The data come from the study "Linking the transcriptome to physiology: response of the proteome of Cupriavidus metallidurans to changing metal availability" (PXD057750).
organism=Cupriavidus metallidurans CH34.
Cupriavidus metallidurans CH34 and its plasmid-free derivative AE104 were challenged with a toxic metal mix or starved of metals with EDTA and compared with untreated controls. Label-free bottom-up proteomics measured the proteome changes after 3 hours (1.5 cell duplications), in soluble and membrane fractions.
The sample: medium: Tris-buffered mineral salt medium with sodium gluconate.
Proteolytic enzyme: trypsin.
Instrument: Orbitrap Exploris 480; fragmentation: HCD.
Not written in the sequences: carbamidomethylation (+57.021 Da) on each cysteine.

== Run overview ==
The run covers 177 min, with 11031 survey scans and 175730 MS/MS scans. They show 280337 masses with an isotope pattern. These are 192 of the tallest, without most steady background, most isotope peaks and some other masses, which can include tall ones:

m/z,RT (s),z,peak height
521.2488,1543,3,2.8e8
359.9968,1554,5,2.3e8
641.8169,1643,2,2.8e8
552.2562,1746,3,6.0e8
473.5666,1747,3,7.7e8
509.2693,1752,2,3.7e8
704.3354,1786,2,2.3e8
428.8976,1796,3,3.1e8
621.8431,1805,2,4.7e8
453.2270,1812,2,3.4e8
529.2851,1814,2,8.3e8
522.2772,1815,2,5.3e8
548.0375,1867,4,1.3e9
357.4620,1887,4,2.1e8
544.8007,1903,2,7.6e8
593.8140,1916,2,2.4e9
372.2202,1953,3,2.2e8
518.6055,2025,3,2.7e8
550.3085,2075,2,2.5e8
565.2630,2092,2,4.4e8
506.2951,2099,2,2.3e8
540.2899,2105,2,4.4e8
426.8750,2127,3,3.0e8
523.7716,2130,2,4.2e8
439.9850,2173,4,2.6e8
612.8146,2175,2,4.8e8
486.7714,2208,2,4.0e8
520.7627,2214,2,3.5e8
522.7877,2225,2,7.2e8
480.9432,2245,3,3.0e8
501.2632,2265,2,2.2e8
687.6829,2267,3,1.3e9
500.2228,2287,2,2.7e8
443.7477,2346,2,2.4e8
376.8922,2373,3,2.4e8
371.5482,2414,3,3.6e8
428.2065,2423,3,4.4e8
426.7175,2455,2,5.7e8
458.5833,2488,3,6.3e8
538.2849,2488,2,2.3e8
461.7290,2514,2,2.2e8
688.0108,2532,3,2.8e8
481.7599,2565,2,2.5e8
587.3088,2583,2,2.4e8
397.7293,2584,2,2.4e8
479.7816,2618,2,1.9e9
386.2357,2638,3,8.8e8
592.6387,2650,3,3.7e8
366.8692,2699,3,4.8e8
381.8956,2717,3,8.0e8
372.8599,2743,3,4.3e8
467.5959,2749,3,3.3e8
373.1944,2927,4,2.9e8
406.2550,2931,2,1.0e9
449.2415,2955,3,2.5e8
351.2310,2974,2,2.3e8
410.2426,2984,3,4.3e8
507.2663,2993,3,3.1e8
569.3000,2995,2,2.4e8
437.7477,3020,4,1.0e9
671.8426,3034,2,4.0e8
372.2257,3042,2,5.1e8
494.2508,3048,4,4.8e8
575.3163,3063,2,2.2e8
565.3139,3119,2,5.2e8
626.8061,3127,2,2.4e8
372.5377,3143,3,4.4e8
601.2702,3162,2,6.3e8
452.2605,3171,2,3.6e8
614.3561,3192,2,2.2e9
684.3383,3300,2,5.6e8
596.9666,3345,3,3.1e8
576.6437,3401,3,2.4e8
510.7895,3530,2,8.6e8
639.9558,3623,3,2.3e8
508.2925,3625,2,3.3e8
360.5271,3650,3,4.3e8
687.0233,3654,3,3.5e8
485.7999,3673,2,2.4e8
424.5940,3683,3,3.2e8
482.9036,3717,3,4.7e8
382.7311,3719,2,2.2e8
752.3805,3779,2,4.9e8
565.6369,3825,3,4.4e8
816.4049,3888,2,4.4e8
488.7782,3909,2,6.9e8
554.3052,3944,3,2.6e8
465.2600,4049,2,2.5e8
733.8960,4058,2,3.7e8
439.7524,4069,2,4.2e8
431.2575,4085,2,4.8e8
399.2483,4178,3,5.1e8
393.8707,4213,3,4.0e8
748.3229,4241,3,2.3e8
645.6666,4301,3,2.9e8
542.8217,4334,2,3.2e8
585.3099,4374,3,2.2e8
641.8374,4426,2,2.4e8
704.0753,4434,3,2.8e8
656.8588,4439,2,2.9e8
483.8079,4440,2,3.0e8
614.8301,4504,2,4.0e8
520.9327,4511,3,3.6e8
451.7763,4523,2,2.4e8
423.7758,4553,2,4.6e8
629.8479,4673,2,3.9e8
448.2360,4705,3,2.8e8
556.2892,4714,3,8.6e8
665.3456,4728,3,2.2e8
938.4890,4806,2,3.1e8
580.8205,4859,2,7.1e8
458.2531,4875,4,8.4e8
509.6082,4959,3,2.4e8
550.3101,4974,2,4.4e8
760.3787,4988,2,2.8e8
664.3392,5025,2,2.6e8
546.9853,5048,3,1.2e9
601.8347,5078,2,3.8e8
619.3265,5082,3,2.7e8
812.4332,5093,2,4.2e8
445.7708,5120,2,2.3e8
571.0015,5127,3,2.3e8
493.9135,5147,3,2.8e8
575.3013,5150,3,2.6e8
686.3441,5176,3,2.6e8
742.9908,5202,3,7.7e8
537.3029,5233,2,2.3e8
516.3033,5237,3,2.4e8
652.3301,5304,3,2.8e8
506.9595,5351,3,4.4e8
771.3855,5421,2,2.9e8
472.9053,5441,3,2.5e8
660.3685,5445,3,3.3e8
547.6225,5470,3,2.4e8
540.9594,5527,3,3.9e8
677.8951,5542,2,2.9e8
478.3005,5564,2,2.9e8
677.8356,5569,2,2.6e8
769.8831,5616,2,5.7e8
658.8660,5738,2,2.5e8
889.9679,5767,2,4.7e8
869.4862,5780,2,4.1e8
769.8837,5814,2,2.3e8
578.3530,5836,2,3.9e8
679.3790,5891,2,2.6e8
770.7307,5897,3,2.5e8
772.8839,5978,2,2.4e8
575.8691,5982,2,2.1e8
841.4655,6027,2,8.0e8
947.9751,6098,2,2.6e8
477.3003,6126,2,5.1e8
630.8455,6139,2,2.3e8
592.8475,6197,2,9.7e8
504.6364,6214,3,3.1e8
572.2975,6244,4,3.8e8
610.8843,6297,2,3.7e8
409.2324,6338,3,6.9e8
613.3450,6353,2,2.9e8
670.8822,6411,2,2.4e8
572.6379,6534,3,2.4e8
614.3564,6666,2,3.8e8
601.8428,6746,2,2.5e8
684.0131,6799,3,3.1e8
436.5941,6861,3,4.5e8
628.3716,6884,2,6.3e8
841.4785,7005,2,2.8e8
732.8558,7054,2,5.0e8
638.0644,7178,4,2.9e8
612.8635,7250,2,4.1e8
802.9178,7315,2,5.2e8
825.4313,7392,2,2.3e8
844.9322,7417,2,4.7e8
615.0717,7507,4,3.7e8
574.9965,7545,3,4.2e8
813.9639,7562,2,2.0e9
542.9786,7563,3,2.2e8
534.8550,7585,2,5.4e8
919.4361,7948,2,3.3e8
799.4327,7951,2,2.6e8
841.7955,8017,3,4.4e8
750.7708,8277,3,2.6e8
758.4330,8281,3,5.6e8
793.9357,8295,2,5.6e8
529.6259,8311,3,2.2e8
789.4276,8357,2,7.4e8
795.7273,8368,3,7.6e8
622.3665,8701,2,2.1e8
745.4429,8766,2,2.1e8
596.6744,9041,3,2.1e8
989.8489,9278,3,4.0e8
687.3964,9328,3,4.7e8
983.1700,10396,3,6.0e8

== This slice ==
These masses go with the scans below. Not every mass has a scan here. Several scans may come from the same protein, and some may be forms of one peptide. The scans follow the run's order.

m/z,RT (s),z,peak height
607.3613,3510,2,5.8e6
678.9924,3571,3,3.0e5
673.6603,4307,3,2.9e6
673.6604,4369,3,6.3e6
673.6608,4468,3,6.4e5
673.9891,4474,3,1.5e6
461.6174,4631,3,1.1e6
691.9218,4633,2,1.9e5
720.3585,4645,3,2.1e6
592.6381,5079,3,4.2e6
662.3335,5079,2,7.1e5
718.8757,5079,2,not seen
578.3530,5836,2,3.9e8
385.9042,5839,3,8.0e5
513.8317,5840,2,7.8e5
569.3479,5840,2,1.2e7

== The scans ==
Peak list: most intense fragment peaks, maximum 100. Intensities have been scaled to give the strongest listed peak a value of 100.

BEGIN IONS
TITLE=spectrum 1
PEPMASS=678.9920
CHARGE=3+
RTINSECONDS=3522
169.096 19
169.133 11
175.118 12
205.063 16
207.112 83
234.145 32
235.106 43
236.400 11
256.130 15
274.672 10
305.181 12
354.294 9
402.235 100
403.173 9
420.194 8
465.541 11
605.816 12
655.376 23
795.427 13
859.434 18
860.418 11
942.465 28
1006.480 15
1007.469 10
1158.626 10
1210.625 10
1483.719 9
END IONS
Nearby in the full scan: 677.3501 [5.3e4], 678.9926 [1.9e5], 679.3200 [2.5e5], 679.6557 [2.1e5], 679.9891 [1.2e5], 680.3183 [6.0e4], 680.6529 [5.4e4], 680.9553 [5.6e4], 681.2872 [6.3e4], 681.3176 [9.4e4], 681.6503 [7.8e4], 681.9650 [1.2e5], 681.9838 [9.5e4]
Proposed peptide: AYANAGVDPAVM[Oxidation]GM[Oxidation]GPVPASK (probable, 90%)
Annotated peaks:
* 402.235 = y4
* 207.112 = a2
* 235.106 = b2
* 234.145 = y2
* 942.465 = y10-CH4SO
* 655.376 = y7
* 169.096 = internal PA
* 859.434 = y9
* 205.063 = internal M[Oxidation]G
* 1006.480 = y10
* 256.130 = internal PAS
* 305.181 = y3
* 420.194 = b4

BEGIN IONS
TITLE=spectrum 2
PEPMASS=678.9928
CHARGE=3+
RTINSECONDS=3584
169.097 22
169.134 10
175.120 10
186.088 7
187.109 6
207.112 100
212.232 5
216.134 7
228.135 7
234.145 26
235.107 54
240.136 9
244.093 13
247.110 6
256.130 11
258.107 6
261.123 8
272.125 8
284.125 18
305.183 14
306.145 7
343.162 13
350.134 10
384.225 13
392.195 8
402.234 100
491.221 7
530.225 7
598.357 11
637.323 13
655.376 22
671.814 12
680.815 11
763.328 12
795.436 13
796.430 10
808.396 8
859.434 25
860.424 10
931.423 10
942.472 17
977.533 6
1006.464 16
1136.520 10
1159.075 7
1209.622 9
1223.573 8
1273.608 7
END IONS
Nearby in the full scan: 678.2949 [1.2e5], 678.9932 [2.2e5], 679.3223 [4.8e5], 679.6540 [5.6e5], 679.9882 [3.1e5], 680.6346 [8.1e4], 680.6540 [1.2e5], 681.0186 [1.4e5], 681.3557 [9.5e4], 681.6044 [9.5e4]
The same precursor as scan 1. The peaks in common include that scan's b2, y2, y3, y4, y7, y9 and y10.
Proposed peptide: AYANAGVDPAVM[Oxidation]GM[Oxidation]GPVPASK (confident, 99%)
Annotated peaks:
* 402.234 = y4
* 207.112 = a2
* 235.107 = b2
* 234.145 = y2
* 859.434 = y9
* 655.376 = y7
* 169.097 = internal PA
* 284.125 = internal DPA
* 942.472 = y10-CH4SO
* 1006.464 = y10
* 305.183 = y3
* 384.225 = y4-H2O
* 637.323 = y13²⁺
* 795.436 = y9-CH4SO
* 343.162 = internal AGVD
* 256.130 = internal PAS
* 598.357 = y6
* 1209.622 = y13-CH4SO
* 272.125 = internal GVD
* 808.396 = y17²⁺
* 216.134 = y2-H2O
* 1273.608 = y13
* 306.145 = b3
* 491.221 = b5
* 186.088 = internal AN
* 228.135 = internal AGV
* 247.110 = internal VM[Oxidation]

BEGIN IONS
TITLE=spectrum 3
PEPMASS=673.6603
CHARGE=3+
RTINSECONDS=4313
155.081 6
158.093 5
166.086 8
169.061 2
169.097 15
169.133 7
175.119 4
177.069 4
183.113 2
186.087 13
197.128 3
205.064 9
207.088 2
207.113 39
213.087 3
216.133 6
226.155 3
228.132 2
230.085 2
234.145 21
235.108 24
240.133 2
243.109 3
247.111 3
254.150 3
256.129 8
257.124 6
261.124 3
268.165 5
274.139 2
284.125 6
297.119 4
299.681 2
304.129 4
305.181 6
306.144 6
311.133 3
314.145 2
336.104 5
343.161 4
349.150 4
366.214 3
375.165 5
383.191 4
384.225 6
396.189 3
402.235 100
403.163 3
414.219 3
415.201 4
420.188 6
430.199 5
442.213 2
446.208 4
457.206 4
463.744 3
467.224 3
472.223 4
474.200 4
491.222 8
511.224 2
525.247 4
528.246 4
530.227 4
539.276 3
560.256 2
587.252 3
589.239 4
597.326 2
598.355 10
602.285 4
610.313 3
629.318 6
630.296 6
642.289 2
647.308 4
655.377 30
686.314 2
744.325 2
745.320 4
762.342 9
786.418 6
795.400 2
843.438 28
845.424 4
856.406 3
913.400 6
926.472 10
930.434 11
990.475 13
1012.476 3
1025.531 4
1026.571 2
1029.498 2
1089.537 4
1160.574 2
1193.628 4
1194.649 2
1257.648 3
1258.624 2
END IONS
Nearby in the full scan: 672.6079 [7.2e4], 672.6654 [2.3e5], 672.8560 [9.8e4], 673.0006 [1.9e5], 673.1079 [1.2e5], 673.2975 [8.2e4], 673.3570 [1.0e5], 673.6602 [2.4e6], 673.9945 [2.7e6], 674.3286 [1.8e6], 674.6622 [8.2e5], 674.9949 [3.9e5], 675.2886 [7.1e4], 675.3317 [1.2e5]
Against scan 1, the neutral mass is about 16.00 Da lighter. Recurring here: scan 1's b2, b4, y2, y3, y4 and y7. Moved by the same mass: scan 1's y9 to 843.438, y10 to 990.475.
Proposed peptide: AYANAGVDPAVM[Oxidation]GMGPVPASK (confident, 99%)
Annotated peaks:
* 402.235 = y4
* 207.113 = a2
* 655.377 = y7
* 843.438 = y9
* 235.108 = b2
* 234.145 = y2
* 169.097 = internal PA
* 990.475 = y10
* 186.087 = internal AN
* 930.434 = b10
* 598.355 = y6
* 926.472 = y10-CH4SO
* 205.064 = internal M[Oxidation]G
* 762.342 = b8
* 491.222 = b5
* 256.129 = internal PAS
* 169.133 = internal PV-CO
* 305.181 = y3
* 384.225 = y4-H2O
* 257.124 = internal ANA
* 284.125 = internal DPA
* 155.081 = internal GP
* 420.188 = b4
* 306.144 = b3
* 913.400 = b10-NH3
* 786.418 = y8
* 629.318 = y13²⁺
* 216.133 = y2-H2O
* 268.165 = internal PAV
* 336.104 = internal M[Oxidation]GM
* 158.093 = internal AN-CO
* 177.069 = internal M[Oxidation]G-CO
* 745.320 = b8-NH3
* 1089.537 = y11
* 474.200 = b5-NH3
* 383.191 = internal VDPA
* 415.201 = internal PAVM[Oxidation]
* 343.161 = internal AGVD
* 472.223 = internal PAVM[Oxidation]G
* 647.308 = b7
* 1193.628 = y13-CH4SO
* 349.150 = internal YAN
* 247.111 = internal VM[Oxidation]
* 213.087 = internal DP
* 243.109 = internal NAG
* 403.163 = b4-NH3
* 1012.476 = b11-NH3
* 197.128 = internal PV
* 254.150 = internal GPV
* 314.145 = internal ANAG
* 1160.574 = y12
* 228.132 = internal AGV
* 299.681 = y6²⁺
* 1029.498 = b11
* 744.325 = b8-H2O

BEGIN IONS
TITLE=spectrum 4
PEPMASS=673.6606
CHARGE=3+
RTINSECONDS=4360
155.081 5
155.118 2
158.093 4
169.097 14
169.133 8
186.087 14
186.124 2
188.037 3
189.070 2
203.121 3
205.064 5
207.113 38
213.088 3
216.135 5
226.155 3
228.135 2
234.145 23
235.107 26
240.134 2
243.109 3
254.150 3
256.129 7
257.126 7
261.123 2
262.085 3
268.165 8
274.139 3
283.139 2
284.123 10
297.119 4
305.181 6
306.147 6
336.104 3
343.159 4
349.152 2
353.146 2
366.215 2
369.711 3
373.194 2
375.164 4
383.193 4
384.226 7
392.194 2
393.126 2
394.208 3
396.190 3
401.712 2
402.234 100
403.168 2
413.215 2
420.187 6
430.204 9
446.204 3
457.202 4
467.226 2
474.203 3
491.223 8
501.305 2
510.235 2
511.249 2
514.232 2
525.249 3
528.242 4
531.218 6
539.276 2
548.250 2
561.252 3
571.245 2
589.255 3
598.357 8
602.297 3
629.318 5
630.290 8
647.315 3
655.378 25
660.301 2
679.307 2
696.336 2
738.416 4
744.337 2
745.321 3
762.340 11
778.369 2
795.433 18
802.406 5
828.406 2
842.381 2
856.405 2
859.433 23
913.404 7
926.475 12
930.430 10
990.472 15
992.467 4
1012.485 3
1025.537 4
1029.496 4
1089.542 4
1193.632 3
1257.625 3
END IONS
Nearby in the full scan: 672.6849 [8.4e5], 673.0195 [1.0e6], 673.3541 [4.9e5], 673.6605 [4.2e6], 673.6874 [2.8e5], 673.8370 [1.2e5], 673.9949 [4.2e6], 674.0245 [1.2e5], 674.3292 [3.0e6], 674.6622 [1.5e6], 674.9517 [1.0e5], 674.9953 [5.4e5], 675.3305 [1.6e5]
The same precursor as scan 3. A modification may sit on another residue here, which would move the fragments between the two sites. The peaks in common include scan 3's y2, y3, y4, y6, y7, y10, y11 and y13²⁺.
Proposed peptide: AYANAGVDPAVMGM[Oxidation]GPVPASK (confident, 99%)
Annotated peaks:
* 402.234 = y4
* 207.113 = a2
* 235.107 = b2
* 655.378 = y7
* 234.145 = y2
* 859.433 = y9
* 795.433 = y9-CH4SO
* 990.472 = y10
* 186.087 = internal AN
* 169.097 = internal PA
* 926.475 = y10-CH4SO
* 762.340 = b8
* 930.430 = b10
* 284.123 = internal DPA
* 630.290 = b7-NH3
* 491.223 = b5
* 268.165 = internal PAV
* 598.357 = y6
* 384.226 = y4-H2O
* 913.404 = b10-NH3
* 256.129 = internal PAS
* 257.126 = internal ANA
* 306.147 = b3
* 420.187 = b4
* 305.181 = y3
* 531.218 = b6-NH3
* 205.064 = internal GM[Oxidation]
* 216.135 = y2-H2O
* 802.406 = y8
* 155.081 = internal GP
* 629.318 = y13²⁺
* 383.193 = internal VDPA
* 343.159 = internal AGVD
* 158.093 = internal AN-CO
* 1089.542 = y11
* 1025.537 = y11-CH4SO
* 1029.496 = b11
* 738.416 = y8-CH4SO
* 1193.632 = y13-CH4SO
* 243.109 = internal NAG
* 745.321 = b8-NH3
* 254.150 = internal GPV
* 647.315 = b7
* 1257.625 = y13
* 213.088 = internal DP
* 369.711 = y8-CH4SO²⁺
* 474.203 = b5-NH3
* 336.104 = internal MGM[Oxidation]
* 262.085 = internal GM[Oxidation]G
* 189.070 = internal MG
* 228.135 = internal AGV
* 349.152 = internal YAN
* 548.250 = b6
* 744.337 = b8-H2O
* 392.194 = a4
* 393.126 = internal MGM[Oxidation]G
* 501.305 = y5
* 401.712 = y8²⁺

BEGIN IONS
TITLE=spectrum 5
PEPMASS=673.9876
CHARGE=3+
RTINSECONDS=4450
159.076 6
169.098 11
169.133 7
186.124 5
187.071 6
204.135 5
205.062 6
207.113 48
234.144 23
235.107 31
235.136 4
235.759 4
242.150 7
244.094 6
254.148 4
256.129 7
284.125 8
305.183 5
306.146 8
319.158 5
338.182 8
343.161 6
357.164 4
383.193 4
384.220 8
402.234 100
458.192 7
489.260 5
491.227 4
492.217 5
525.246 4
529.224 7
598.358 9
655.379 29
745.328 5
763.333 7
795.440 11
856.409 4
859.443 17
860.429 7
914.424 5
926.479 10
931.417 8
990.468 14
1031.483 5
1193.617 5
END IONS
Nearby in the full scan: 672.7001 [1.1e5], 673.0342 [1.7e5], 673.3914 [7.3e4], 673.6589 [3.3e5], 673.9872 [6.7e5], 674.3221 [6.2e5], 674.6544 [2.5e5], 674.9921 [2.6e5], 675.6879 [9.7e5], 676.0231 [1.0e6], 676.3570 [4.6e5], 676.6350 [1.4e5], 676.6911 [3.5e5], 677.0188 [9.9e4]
Relative to scan 4, the neutral mass is about 0.98 Da heavier. The peaks in common include that scan's b3, y2, y3, y4, y6, y7, y9 and y10. Shifted by that mass: scan 4's b8 to 763.333, b10 to 931.417.
Proposed peptide: AYAN[Deamidated]AGVDPAVMGM[Oxidation]GPVPASK (likely, 75%)
Annotated peaks:
* 402.234 = y4
* 207.113 = a2
* 235.107 = b2
* 655.379 = y7
* 234.144 = y2
* 859.443 = y9
* 990.468 = y10
* 169.098 = internal PA
* 795.440 = y9-CH4SO
* 926.479 = y10-CH4SO
* 598.358 = y6
* 384.220 = y4-H2O
* 306.146 = b3
* 931.417 = b10
* 284.125 = internal DPA
* 242.150 = y5-H2O²⁺
* 256.129 = internal PAS
* 763.333 = b8
* 343.161 = internal N[Deamidated]AGV
* 159.076 = internal AS
* 205.062 = internal GM[Oxidation]
* 187.071 = internal AN[Deamidated]
* 244.094 = internal N[Deamidated]AG
* 305.183 = y3
* 492.217 = b5
* 745.328 = b8-H2O
* 383.193 = internal VDPA

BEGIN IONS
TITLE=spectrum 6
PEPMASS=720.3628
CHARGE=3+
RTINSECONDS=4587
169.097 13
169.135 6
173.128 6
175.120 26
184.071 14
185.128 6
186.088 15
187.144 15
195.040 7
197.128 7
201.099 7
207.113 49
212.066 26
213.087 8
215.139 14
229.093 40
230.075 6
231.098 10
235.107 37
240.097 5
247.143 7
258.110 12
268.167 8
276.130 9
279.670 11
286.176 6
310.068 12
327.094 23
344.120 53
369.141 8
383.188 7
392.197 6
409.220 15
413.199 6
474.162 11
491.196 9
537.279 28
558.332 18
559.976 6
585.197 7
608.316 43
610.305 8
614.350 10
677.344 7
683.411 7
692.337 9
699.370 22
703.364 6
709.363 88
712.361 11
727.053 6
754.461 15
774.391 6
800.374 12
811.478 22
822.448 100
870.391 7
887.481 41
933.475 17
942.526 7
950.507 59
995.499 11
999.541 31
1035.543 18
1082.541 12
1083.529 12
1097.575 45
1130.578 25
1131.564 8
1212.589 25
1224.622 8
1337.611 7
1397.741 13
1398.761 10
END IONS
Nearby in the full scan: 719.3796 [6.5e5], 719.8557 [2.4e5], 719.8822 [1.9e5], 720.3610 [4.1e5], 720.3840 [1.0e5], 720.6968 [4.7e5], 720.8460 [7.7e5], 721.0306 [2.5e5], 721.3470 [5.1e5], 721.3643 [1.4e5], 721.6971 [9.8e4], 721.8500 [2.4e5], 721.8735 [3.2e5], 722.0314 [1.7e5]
Compared with scan 2, this peptide measures about 124.11 Da heavier. Shared peaks include scan 2's b2. Shifted by that mass, divided by the ion's charge: that scan's y10 to 1130.578 (y11 here), y13 to 1397.741 (y14 here), y13²⁺ to 699.370 (y14²⁺ here).
Proposed peptide: AYANAGVDPAVMGMGPVPASKR (probable, 90%)
Annotated peaks:
* 207.113 = a2
* 235.107 = b2
* 999.541 = y10
* 175.120 = y1
* 1130.578 = y11
* 699.370 = y14²⁺
* 811.478 = y8
* 558.332 = y5
* 754.461 = y7
* 1397.741 = y14
* 279.670 = y5²⁺
* 268.167 = internal PAV
* 942.526 = y9
Likely co-fragmented peptide: NNDFQLTAGASFR, charge 2, m/z 720.85; its peaks: b2 229.093, b3 344.120, y3 409.220, y5 537.279, y6 608.316, y7 709.363, y8 822.448, y9 950.507, y10 1097.575

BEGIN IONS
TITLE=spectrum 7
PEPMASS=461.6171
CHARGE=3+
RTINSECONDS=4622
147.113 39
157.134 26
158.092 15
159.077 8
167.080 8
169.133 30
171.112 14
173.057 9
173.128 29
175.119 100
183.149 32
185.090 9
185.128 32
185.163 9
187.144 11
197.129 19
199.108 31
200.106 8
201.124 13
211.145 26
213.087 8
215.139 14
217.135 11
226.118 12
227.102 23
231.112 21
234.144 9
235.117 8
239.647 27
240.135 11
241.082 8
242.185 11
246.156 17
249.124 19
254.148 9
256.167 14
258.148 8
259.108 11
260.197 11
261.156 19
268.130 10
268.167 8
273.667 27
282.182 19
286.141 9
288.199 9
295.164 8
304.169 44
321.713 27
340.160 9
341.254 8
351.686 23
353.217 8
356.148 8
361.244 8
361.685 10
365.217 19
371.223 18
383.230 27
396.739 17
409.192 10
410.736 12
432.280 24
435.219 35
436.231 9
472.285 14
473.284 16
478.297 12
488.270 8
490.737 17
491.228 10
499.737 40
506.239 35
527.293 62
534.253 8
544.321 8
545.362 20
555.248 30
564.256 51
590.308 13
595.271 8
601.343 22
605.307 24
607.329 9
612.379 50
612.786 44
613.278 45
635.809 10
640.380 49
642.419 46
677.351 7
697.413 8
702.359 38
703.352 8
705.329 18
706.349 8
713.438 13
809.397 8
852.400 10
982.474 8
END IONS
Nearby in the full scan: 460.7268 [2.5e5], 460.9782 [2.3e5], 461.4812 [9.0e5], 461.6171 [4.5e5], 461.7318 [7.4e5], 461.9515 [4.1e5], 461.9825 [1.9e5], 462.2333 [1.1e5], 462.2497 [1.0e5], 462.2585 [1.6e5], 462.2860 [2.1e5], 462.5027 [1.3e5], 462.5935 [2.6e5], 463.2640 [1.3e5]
Proposed peptide: ARELGLTPLATIK (confident, 99%)
Annotated peaks:
* 527.293 = b5
* 612.379 = a6
* 640.380 = b6
* 642.419 = y6
* 147.113 = y1
* 321.713 = y6²⁺
* 432.280 = y4
* 545.362 = y5
* 410.736 = b8-H2O²⁺
* 242.185 = y2-H2O
* 260.197 = y2
* 340.160 = b3-NH3
* 361.244 = y3
Likely co-fragmented peptide: IAAIVGSAPVMEAR, charge 3, m/z 462.26; its peaks: y1 175.119, b2 185.128, y2 246.156, b3 256.167, y4 506.239, y5 605.307, y6 702.359

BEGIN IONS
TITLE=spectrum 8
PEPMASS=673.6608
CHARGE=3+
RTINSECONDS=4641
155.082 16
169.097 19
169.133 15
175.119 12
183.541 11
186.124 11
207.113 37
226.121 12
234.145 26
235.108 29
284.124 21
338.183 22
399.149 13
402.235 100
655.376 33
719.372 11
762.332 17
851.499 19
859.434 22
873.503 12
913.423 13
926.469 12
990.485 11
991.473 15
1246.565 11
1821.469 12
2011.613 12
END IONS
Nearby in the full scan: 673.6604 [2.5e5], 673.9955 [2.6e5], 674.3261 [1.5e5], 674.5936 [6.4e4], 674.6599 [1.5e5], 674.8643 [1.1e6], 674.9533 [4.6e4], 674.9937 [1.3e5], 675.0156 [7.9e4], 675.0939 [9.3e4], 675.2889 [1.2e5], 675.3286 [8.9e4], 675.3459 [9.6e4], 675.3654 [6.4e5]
The same precursor as scan 4, but 5 min later. Shared peaks include scan 4's b2, y2, y4, y7, y9 and y10.
Proposed peptide: AYANAGVDPAVMGM[Oxidation]GPVPASK (probable, 90%)
Annotated peaks:
* 402.235 = y4
* 207.113 = a2
* 655.376 = y7
* 235.108 = b2
* 234.145 = y2
* 859.434 = y9
* 284.124 = internal DPA
* 169.097 = internal PA
* 155.082 = internal GP
* 990.485 = y10

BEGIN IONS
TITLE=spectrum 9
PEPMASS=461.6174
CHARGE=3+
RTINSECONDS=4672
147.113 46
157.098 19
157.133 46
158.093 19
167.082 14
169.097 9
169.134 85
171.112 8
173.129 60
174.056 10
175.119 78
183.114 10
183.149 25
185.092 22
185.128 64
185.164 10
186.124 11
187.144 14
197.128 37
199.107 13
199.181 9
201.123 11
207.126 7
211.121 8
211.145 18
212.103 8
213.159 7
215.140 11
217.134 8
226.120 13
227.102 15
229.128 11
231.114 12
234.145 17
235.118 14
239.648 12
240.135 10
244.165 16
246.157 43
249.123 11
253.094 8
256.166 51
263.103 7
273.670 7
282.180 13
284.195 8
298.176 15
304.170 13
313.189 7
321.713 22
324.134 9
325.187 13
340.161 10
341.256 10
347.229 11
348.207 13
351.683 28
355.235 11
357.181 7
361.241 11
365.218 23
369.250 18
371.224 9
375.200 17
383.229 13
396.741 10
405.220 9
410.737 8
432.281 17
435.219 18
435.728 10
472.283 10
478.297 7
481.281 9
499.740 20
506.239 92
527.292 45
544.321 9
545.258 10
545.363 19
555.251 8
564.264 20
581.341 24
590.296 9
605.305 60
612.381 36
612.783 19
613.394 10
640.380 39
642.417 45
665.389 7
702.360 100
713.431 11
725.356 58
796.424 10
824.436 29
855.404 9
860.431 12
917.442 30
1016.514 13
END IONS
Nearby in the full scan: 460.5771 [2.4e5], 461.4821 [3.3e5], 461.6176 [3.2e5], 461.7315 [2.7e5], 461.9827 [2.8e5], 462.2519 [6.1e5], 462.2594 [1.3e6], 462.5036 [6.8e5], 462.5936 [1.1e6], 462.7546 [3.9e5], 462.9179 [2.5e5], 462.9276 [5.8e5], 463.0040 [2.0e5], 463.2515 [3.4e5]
The same precursor as scan 7. Recurring here: that scan's b5, b6, y1, y3, y4, y5, y6 and y6²⁺.
Proposed peptide: ARELGLTPLATIK (probable, 90%)
Annotated peaks:
* 147.113 = y1
* 527.292 = b5
* 642.417 = y6
* 640.380 = b6
* 612.381 = a6
* 321.713 = y6²⁺
* 545.363 = y5
* 432.281 = y4
* 361.241 = y3
* 340.161 = b3-NH3
* 410.737 = b8-H2O²⁺
* 211.121 = b2-NH3
Likely co-fragmented peptide: IAAIVGSAPVMEAR, charge 3, m/z 462.26; its peaks: y1 175.119, b2 185.128, y2 246.157, b3 256.166, b4 369.250, y3 375.200, y4 506.239, y5 605.305, y6 702.360, y8 860.431, y10 1016.514

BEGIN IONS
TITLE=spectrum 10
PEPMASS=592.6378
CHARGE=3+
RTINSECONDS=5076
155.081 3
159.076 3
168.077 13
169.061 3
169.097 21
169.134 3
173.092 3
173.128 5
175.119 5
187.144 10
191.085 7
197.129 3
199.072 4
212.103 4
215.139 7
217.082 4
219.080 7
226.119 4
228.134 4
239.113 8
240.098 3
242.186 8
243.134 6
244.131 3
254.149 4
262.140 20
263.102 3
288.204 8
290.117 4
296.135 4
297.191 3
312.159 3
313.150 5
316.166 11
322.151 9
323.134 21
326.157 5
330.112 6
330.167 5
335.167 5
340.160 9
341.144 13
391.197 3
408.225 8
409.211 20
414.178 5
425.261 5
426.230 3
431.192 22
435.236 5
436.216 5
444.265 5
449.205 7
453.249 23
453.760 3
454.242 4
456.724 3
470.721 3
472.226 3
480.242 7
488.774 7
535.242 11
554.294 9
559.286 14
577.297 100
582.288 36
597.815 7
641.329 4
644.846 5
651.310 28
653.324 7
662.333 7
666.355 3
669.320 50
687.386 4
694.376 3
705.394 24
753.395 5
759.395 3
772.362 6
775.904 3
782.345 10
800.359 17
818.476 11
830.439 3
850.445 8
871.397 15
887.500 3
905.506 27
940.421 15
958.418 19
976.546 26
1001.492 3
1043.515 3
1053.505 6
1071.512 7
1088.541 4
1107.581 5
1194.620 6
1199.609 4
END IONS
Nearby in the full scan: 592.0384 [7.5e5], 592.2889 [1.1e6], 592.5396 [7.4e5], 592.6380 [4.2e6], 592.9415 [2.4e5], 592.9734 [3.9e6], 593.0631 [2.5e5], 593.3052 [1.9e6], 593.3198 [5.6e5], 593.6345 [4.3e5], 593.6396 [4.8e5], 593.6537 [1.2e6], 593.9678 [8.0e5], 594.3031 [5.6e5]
Proposed peptide: QGAT[Dehydrated]LESMASLKPAFDK (probable, 90%)
Annotated peaks:
* 577.297 = y5
* 669.320 = b7
* 582.288 = b6
* 651.310 = b7-H2O
* 905.506 = y8
* 976.546 = y9
* 705.394 = y6
* 453.249 = b5
* 431.192 = internal PAFD
* 323.134 = b4-NH3
* 169.097 = internal PA
* 409.211 = y3
* 262.140 = y2
* 958.418 = b10
* 800.359 = b8
* 940.421 = b10-H2O
* 871.397 = b9
* 559.286 = y5-H2O
* 168.077 = b2-H2O
* 316.166 = internal PAF
* 818.476 = y7
* 782.345 = b8-H2O
* 340.160 = b4
* 554.294 = y10²⁺
* 322.151 = b4-H2O
* 242.186 = internal LK
* 239.113 = b3-H2O
* 597.815 = y11²⁺
* 191.085 = internal SM-CO
* 662.333 = y12²⁺
* 215.139 = internal LE-CO
* 219.080 = internal SM
* 480.242 = y4
* 488.774 = y9²⁺
* 653.324 = y12-H2O²⁺
* 1071.512 = b11
* 243.134 = internal LE
* 772.362 = a8
* 1194.620 = y11
* 1053.505 = b11-H2O
* 435.236 = b5-H2O
* 330.167 = internal LES
* 436.216 = b5-NH3
* 1107.581 = y10
* 212.103 = internal GAT[Dehydrated]
* 687.386 = y6-H2O
* 199.072 = internal ES-H2O
* 290.117 = internal SMA
* 1199.609 = b12
* 641.329 = a7
* 217.082 = internal ES
* 240.098 = b3-NH3
* 887.500 = y8-H2O
* 391.197 = y3-H2O
* 169.061 = b2-NH3
* 155.081 = internal AT[Dehydrated]
* 1043.515 = a11
* 297.191 = internal KPA
* 159.076 = internal AS
* 244.131 = y2-H2O
* 197.129 = internal T[Dehydrated]L
* 169.134 = internal T[Dehydrated]L-CO
* 263.102 = internal FD

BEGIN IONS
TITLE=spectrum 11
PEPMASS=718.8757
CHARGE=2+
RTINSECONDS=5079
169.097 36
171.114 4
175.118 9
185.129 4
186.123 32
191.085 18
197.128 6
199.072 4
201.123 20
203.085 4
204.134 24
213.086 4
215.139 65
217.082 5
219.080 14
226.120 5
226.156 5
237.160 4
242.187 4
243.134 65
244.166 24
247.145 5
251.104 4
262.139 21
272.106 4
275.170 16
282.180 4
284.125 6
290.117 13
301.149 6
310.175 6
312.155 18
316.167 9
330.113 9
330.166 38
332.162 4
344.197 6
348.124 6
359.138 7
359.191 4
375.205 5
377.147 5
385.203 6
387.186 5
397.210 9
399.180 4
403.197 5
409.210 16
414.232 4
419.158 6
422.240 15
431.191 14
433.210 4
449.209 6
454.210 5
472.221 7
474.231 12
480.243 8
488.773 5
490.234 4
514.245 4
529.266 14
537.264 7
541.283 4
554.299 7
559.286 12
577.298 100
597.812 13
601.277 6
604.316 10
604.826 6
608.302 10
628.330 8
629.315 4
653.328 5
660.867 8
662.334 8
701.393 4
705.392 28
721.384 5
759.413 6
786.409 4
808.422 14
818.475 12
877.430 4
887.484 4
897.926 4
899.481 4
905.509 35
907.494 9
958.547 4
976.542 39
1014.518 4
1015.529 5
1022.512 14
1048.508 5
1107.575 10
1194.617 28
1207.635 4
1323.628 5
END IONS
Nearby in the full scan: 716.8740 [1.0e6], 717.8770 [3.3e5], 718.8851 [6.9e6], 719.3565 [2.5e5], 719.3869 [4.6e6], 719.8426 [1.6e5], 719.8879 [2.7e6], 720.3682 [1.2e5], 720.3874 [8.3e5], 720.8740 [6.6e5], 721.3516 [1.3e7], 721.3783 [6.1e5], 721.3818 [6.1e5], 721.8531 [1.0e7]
Relative to scan 10, this peptide measures about 339.15 Da lighter. Shared peaks include that scan's y8, y9, y9²⁺, y10, y10²⁺, y11, y11²⁺ and y12²⁺. Moved by the same mass: that scan's b6 to 243.134 (b2 here), b7 to 330.166 (b3 here).
Proposed peptide: LESMASLKPAFDK (confident, 99%)
Annotated peaks:
* 577.298 = y5
* 215.139 = a2
* 243.134 = b2
* 976.542 = y9
* 330.166 = b3
* 169.097 = internal PA
* 905.509 = y8
* 705.392 = y6
* 1194.617 = y11
* 262.139 = y2
* 201.123 = internal SL
* 312.155 = b3-H2O
* 191.085 = internal SM-CO
* 409.210 = y3
* 219.080 = internal SM
* 431.191 = internal PAFD
* 597.812 = y11²⁺
* 290.117 = internal SMA
* 818.475 = y7
* 559.286 = y5-H2O
* 1107.575 = y10
* 316.167 = internal PAF
* 330.113 = internal ESM-H2O
* 662.334 = y12²⁺
* 480.243 = y4
* 554.299 = y10²⁺
* 419.158 = internal ESMA
* 348.124 = internal ESM
* 344.197 = y6-H2O²⁺
* 488.773 = y9²⁺
* 217.082 = internal ES
* 653.328 = y12-H2O²⁺
* 226.156 = internal KP
* 377.147 = internal SMAS
* 199.072 = internal ES-H2O
* 242.187 = internal LK
* 272.106 = internal SMA-H2O
* 203.085 = internal MA

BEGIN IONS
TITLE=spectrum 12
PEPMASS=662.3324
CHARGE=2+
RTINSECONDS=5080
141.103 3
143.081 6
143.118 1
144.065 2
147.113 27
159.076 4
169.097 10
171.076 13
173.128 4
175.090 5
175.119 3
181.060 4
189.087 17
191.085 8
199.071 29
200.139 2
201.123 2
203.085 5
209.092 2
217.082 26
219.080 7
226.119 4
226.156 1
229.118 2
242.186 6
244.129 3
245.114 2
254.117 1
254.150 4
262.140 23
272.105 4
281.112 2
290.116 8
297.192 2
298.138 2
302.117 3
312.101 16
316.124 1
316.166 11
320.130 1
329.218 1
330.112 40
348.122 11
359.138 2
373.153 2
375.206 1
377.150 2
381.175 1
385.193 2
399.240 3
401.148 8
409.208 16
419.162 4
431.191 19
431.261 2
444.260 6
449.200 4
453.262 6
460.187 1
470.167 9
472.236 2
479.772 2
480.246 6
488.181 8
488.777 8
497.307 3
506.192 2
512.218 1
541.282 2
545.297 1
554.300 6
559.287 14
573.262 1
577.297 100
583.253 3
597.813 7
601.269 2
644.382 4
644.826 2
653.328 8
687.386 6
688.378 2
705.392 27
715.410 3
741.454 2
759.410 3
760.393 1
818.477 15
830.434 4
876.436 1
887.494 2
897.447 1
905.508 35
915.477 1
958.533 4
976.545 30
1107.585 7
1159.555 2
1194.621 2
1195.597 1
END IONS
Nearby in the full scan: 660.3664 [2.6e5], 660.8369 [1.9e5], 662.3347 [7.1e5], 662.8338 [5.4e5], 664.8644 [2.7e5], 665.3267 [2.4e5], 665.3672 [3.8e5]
Relative to scan 11, this peptide measures about 113.09 Da lighter. The peaks in common include that scan's y7, y8, y9, y9²⁺, y10, y10²⁺, y11 and y11²⁺. Moved by the same mass: scan 11's b3 to 217.082 (b2 here).
Proposed peptide: ESMASLKPAFDK (confident, 99%)
Annotated peaks:
* 577.297 = y5
* 330.112 = b3-H2O
* 905.508 = y8
* 976.545 = y9
* 199.071 = b2-H2O
* 705.392 = y6
* 147.113 = y1
* 217.082 = b2
* 262.140 = y2
* 431.191 = internal PAFD
* 189.087 = a2
* 409.208 = y3
* 818.477 = y7
* 559.287 = y5-H2O
* 316.166 = internal PAF
* 348.122 = b3
* 169.097 = internal PA
* 488.777 = y9²⁺
* 290.116 = internal SMA
* 653.328 = p-H2O²⁺
* 401.148 = b4-H2O
* 191.085 = internal SM-CO
* 488.181 = b5-H2O
* 219.080 = internal SM
* 1107.585 = y10
* 597.813 = y11²⁺
* 242.186 = internal LK
* 480.246 = y4
* 444.260 = internal KPAF
* 453.262 = y8²⁺
* 554.300 = y10²⁺
* 687.386 = y6-H2O
* 175.090 = internal MA-CO
* 203.085 = internal MA
* 159.076 = internal AS
* 272.105 = internal SMA-H2O
* 958.533 = y9-H2O
* 173.128 = internal SL-CO
* 419.162 = b4
* 244.129 = y2-H2O
* 141.103 = internal PA-CO
* 297.192 = internal KPA
* 201.123 = internal SL
* 1194.621 = y11
* 479.772 = y9-H2O²⁺
* 245.114 = y2-NH3
* 601.269 = b6-H2O
* 887.494 = y8-H2O
* 506.192 = b5
* 377.150 = internal SMAS
* 1159.555 = b11-H2O
* 320.130 = a3
* 329.218 = internal SLK
* 226.156 = internal KP
* 897.447 = b9-H2O

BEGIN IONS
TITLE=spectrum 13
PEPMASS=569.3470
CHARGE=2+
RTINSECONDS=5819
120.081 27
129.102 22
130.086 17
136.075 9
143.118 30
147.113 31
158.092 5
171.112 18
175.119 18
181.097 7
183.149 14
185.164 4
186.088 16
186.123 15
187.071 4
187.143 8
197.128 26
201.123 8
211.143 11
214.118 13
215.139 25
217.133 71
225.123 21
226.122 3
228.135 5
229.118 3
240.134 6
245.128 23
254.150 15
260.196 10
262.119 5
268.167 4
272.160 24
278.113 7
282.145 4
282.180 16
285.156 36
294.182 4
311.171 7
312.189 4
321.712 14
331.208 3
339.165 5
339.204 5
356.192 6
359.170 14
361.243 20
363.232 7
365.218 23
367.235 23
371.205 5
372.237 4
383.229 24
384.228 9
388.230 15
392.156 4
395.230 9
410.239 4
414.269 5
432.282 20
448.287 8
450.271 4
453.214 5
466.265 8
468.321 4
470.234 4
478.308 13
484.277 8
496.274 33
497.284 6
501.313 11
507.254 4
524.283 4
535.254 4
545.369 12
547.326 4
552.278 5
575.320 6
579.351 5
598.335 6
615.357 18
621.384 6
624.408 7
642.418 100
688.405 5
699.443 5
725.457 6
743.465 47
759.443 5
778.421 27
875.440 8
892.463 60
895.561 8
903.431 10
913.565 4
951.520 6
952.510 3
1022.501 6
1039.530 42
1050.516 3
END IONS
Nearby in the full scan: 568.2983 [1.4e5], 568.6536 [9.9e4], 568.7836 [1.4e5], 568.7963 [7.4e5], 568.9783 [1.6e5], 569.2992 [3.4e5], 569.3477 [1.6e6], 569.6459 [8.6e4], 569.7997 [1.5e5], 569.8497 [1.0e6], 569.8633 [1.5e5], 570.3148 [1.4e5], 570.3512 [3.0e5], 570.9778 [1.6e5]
Relative to scan 7, this peptide measures about 245.15 Da lighter. Recurring here: that scan's y1, y2, y3, y4, y5, y6 and y6²⁺. Shifted by that mass: that scan's b5 to 282.145 (b3 here), b6 to 395.230 (b4 here).
Proposed peptide: [Glu->pyro-Glu]-ELGLTPLATIK (likely, 75%)
Annotated peaks:
* 642.418 = y6
* 743.465 = y7
* 496.274 = b5
* 147.113 = y1
* 197.128 = a2
* 383.229 = internal TPLA
* 272.160 = internal GLT
* 367.235 = a4
* 129.102 = y1-H2O
* 225.123 = b2
* 361.243 = y3
* 432.282 = y4
* 130.086 = y1-NH3
* 282.180 = internal PLA
* 254.150 = a3
* 321.712 = y6²⁺
* 545.369 = y5
* 260.196 = y2
* 395.230 = b4
* 448.287 = y9-H2O²⁺
* 895.561 = y9-H2O
* 624.408 = y6-H2O
* 363.232 = y7-H2O²⁺
* 575.320 = b6-H2O
* 725.457 = y7-H2O
* 414.269 = y4-H2O
* 759.443 = b8-H2O
* 688.405 = b7-H2O
* 294.182 = internal LTP-H2O
* 372.237 = y7²⁺
* 312.189 = internal LTP
* 913.565 = y9
* 282.145 = b3

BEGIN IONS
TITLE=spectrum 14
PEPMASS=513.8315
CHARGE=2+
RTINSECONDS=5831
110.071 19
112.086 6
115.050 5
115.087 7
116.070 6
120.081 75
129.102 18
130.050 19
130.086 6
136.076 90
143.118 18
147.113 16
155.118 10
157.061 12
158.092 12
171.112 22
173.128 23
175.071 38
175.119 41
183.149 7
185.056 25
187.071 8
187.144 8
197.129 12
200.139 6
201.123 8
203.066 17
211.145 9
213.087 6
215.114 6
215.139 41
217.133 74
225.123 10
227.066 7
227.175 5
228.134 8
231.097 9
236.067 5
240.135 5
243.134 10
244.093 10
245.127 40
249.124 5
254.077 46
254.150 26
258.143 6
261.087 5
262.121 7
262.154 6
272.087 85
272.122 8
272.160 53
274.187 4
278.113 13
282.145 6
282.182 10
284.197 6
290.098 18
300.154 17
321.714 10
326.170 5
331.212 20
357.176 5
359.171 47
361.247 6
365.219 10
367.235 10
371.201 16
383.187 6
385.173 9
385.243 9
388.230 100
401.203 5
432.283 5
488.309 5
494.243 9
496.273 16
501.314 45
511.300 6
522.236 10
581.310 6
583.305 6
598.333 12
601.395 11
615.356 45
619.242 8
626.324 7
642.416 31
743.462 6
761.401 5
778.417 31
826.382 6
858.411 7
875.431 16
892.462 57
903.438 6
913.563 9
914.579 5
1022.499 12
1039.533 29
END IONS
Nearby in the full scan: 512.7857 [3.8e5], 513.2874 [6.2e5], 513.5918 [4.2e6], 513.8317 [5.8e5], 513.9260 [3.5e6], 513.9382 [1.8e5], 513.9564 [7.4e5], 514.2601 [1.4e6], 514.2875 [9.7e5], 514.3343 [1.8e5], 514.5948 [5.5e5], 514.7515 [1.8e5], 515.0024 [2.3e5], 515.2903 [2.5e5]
Against scan 7, this peptide measures about 356.18 Da lighter. Shared peaks include scan 7's y1, y3, y4, y6 and y6²⁺. Shifted by that mass: that scan's b5 to 171.112 (b2 here), b6 to 284.197 (b3 here).
Proposed peptide: LGLTPLATIK (probable, 85%)
Annotated peaks:
* 642.416 = y6
* 171.112 = b2
* 143.118 = a2
* 129.102 = y1-H2O
* 147.113 = y1
* 367.235 = b4-H2O
* 321.714 = y6²⁺
* 913.563 = y9
* 385.243 = b4
* 743.462 = y7
* 130.086 = y1-NH3
* 361.247 = y3
* 284.197 = b3
* 432.283 = y4

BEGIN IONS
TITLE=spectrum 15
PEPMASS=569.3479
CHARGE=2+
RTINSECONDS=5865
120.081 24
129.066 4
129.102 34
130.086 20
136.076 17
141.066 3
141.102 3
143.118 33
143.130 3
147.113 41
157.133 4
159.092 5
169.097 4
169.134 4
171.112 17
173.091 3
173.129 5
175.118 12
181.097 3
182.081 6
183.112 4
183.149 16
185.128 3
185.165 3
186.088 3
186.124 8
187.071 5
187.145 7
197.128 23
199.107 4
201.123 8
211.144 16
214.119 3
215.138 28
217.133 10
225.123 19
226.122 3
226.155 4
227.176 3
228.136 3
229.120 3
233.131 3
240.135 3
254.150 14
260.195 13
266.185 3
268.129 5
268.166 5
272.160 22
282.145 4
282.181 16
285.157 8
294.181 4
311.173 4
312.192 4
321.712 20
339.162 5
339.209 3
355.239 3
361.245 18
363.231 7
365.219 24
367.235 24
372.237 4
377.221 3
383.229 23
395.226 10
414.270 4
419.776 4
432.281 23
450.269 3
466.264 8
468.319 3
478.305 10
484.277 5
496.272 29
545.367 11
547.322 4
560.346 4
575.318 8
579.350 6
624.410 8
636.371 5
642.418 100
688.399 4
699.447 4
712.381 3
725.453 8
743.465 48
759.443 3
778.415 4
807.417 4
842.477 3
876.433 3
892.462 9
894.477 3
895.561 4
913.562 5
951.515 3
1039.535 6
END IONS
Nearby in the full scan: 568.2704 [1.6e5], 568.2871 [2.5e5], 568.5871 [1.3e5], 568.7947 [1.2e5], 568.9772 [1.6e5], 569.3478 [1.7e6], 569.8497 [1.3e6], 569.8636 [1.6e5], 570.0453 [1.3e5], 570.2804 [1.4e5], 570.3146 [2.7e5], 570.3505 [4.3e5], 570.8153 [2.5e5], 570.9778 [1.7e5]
Against scan 14, the neutral mass is about 111.03 Da heavier. The two peak together, so the shorter may have broken off the longer in the ion source. The peaks in common include scan 14's y1, y3, y4, y6, y6²⁺, y7 and y9. Moved by the same mass: scan 14's b2 to 282.145 (b3 here), b3 to 395.226 (b4 here), b4 to 496.272 (b5 here).
Proposed peptide: [Glu->pyro-Glu]-ELGLTPLATIK (likely, 75%)
Annotated peaks:
* 642.418 = y6
* 743.465 = y7
* 147.113 = y1
* 129.102 = y1-H2O
* 143.118 = internal LG-CO
* 496.272 = b5
* 215.138 = internal LT
* 367.235 = a4
* 197.128 = a2
* 383.229 = internal TPLA
* 432.281 = y4
* 272.160 = internal GLT
* 130.086 = y1-NH3
* 321.712 = y6²⁺
* 225.123 = b2
* 361.245 = y3
* 171.112 = internal LG
* 183.149 = internal PL-CO
* 211.144 = internal PL
* 282.181 = internal PLA
* 254.150 = a3
* 260.195 = y2
* 545.367 = y5
* 395.226 = b4
* 624.410 = y6-H2O
* 575.318 = b6-H2O
* 725.453 = y7-H2O
* 187.145 = internal LT-CO
* 363.231 = y7-H2O²⁺
* 913.562 = y9
* 282.145 = b3
* 688.399 = b7-H2O
* 895.561 = y9-H2O
* 294.181 = internal LTP-H2O
* 414.270 = y4-H2O
* 560.346 = p-H2O²⁺
* 157.133 = internal LA-CO
* 312.192 = internal LTP
* 372.237 = y7²⁺
* 199.107 = internal TP
* 419.776 = y8-H2O²⁺
* 181.097 = internal TP-H2O
* 759.443 = b8-H2O
* 173.091 = internal AT
* 377.221 = b4-H2O
* 185.128 = internal LA

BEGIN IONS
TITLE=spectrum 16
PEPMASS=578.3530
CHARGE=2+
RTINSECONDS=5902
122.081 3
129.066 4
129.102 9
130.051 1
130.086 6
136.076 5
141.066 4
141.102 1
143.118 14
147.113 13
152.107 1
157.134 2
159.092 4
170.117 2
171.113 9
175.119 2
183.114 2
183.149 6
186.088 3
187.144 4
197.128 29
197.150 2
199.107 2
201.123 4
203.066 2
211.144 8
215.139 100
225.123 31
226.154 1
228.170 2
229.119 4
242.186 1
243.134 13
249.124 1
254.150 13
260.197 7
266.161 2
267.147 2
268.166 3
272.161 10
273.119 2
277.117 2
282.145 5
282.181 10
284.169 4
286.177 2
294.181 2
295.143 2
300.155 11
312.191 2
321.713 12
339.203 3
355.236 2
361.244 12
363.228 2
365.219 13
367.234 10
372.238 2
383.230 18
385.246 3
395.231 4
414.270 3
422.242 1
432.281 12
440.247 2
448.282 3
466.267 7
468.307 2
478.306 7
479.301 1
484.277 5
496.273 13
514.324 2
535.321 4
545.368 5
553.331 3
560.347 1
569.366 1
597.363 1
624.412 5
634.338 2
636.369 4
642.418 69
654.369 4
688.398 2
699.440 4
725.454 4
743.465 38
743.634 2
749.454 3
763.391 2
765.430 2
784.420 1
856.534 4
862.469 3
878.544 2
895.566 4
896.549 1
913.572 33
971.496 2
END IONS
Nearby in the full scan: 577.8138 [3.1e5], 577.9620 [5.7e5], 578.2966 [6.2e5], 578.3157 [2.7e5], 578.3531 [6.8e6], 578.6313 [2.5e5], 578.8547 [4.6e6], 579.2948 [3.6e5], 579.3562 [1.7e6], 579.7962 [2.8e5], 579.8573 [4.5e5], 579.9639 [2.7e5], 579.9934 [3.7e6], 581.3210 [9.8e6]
Relative to scan 14, this peptide measures about 129.04 Da heavier. Shared peaks include that scan's y1, y3, y4, y6, y6²⁺, y7 and y9. Shifted by that mass: that scan's b2 to 300.155 (b3 here).
Proposed peptide: ELGLTPLATIK (confident, 99%)
Annotated peaks:
* 215.139 = a2
* 642.418 = y6
* 743.465 = y7
* 913.572 = y9
* 225.123 = b2-H2O
* 383.230 = internal TPLA
* 143.118 = internal LG-CO
* 243.134 = b2
* 147.113 = y1
* 496.273 = b5-H2O
* 432.281 = y4
* 361.244 = y3
* 321.713 = y6²⁺
* 300.155 = b3
* 282.181 = internal PLA
* 272.161 = a3
* 171.113 = internal LG
* 129.102 = y1-H2O
* 211.144 = internal PL
* 260.197 = y2
* 130.086 = y1-NH3
* 183.149 = internal PL-CO
* 624.412 = y6-H2O
* 545.368 = y5
* 282.145 = b3-H2O
* 895.566 = y9-H2O
* 725.454 = y7-H2O
* 395.231 = b4-H2O
* 268.166 = internal LAT-H2O
* 385.246 = internal LGLT
* 448.282 = y9-H2O²⁺
* 414.270 = y4-H2O
* 312.191 = internal LTP
* 199.107 = internal TP
* 286.177 = internal LAT
* 372.238 = y7²⁺
* 294.181 = internal LTP-H2O
* 363.228 = y7-H2O²⁺
* 896.549 = y9-NH3
* 242.186 = y2-H2O

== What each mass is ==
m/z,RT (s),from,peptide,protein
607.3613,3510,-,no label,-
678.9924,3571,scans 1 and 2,AYANAGVDPAVM[Oxidation]GM[Oxidation]GPVPASK,phaA
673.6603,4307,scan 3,AYANAGVDPAVM[Oxidation]GMGPVPASK,phaA
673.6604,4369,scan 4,AYANAGVDPAVMGM[Oxidation]GPVPASK,phaA
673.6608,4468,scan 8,AYANAGVDPAVMGM[Oxidation]GPVPASK,phaA
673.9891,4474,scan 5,AYAN[Deamidated]AGVDPAVMGM[Oxidation]GPVPASK (uncertain),"phaA, if the peptide is right"
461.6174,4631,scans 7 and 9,ARELGLTPLATIK,phaA
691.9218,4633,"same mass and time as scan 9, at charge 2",ARELGLTPLATIK,phaA
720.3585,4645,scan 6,AYANAGVDPAVMGMGPVPASKR,phaA
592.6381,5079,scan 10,QGAT[Dehydrated]LESMASLKPAFDK,phaA
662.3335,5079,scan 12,ESMASLKPAFDK,phaA
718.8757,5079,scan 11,LESMASLKPAFDK,phaA
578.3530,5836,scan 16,ELGLTPLATIK,phaA
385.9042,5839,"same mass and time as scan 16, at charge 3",ELGLTPLATIK,phaA
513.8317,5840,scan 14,LGLTPLATIK,phaA
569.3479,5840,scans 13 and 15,[Glu->pyro-Glu]-ELGLTPLATIK (uncertain),"phaA, if the peptide is right"

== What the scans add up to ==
- Scans 1, 2, 3, 4, 6, 7, 8, 9, 10, 11, 12, 14 and 16: 8 peptides of Acetyl-CoA acetyltransferase (Acetoacetyl-CoA thiolase) (phaA, Q1LNN6). These scans cover residues 222-238 and 265-299 of its 393 residues. Scans 5, 13 and 15 may belong here too.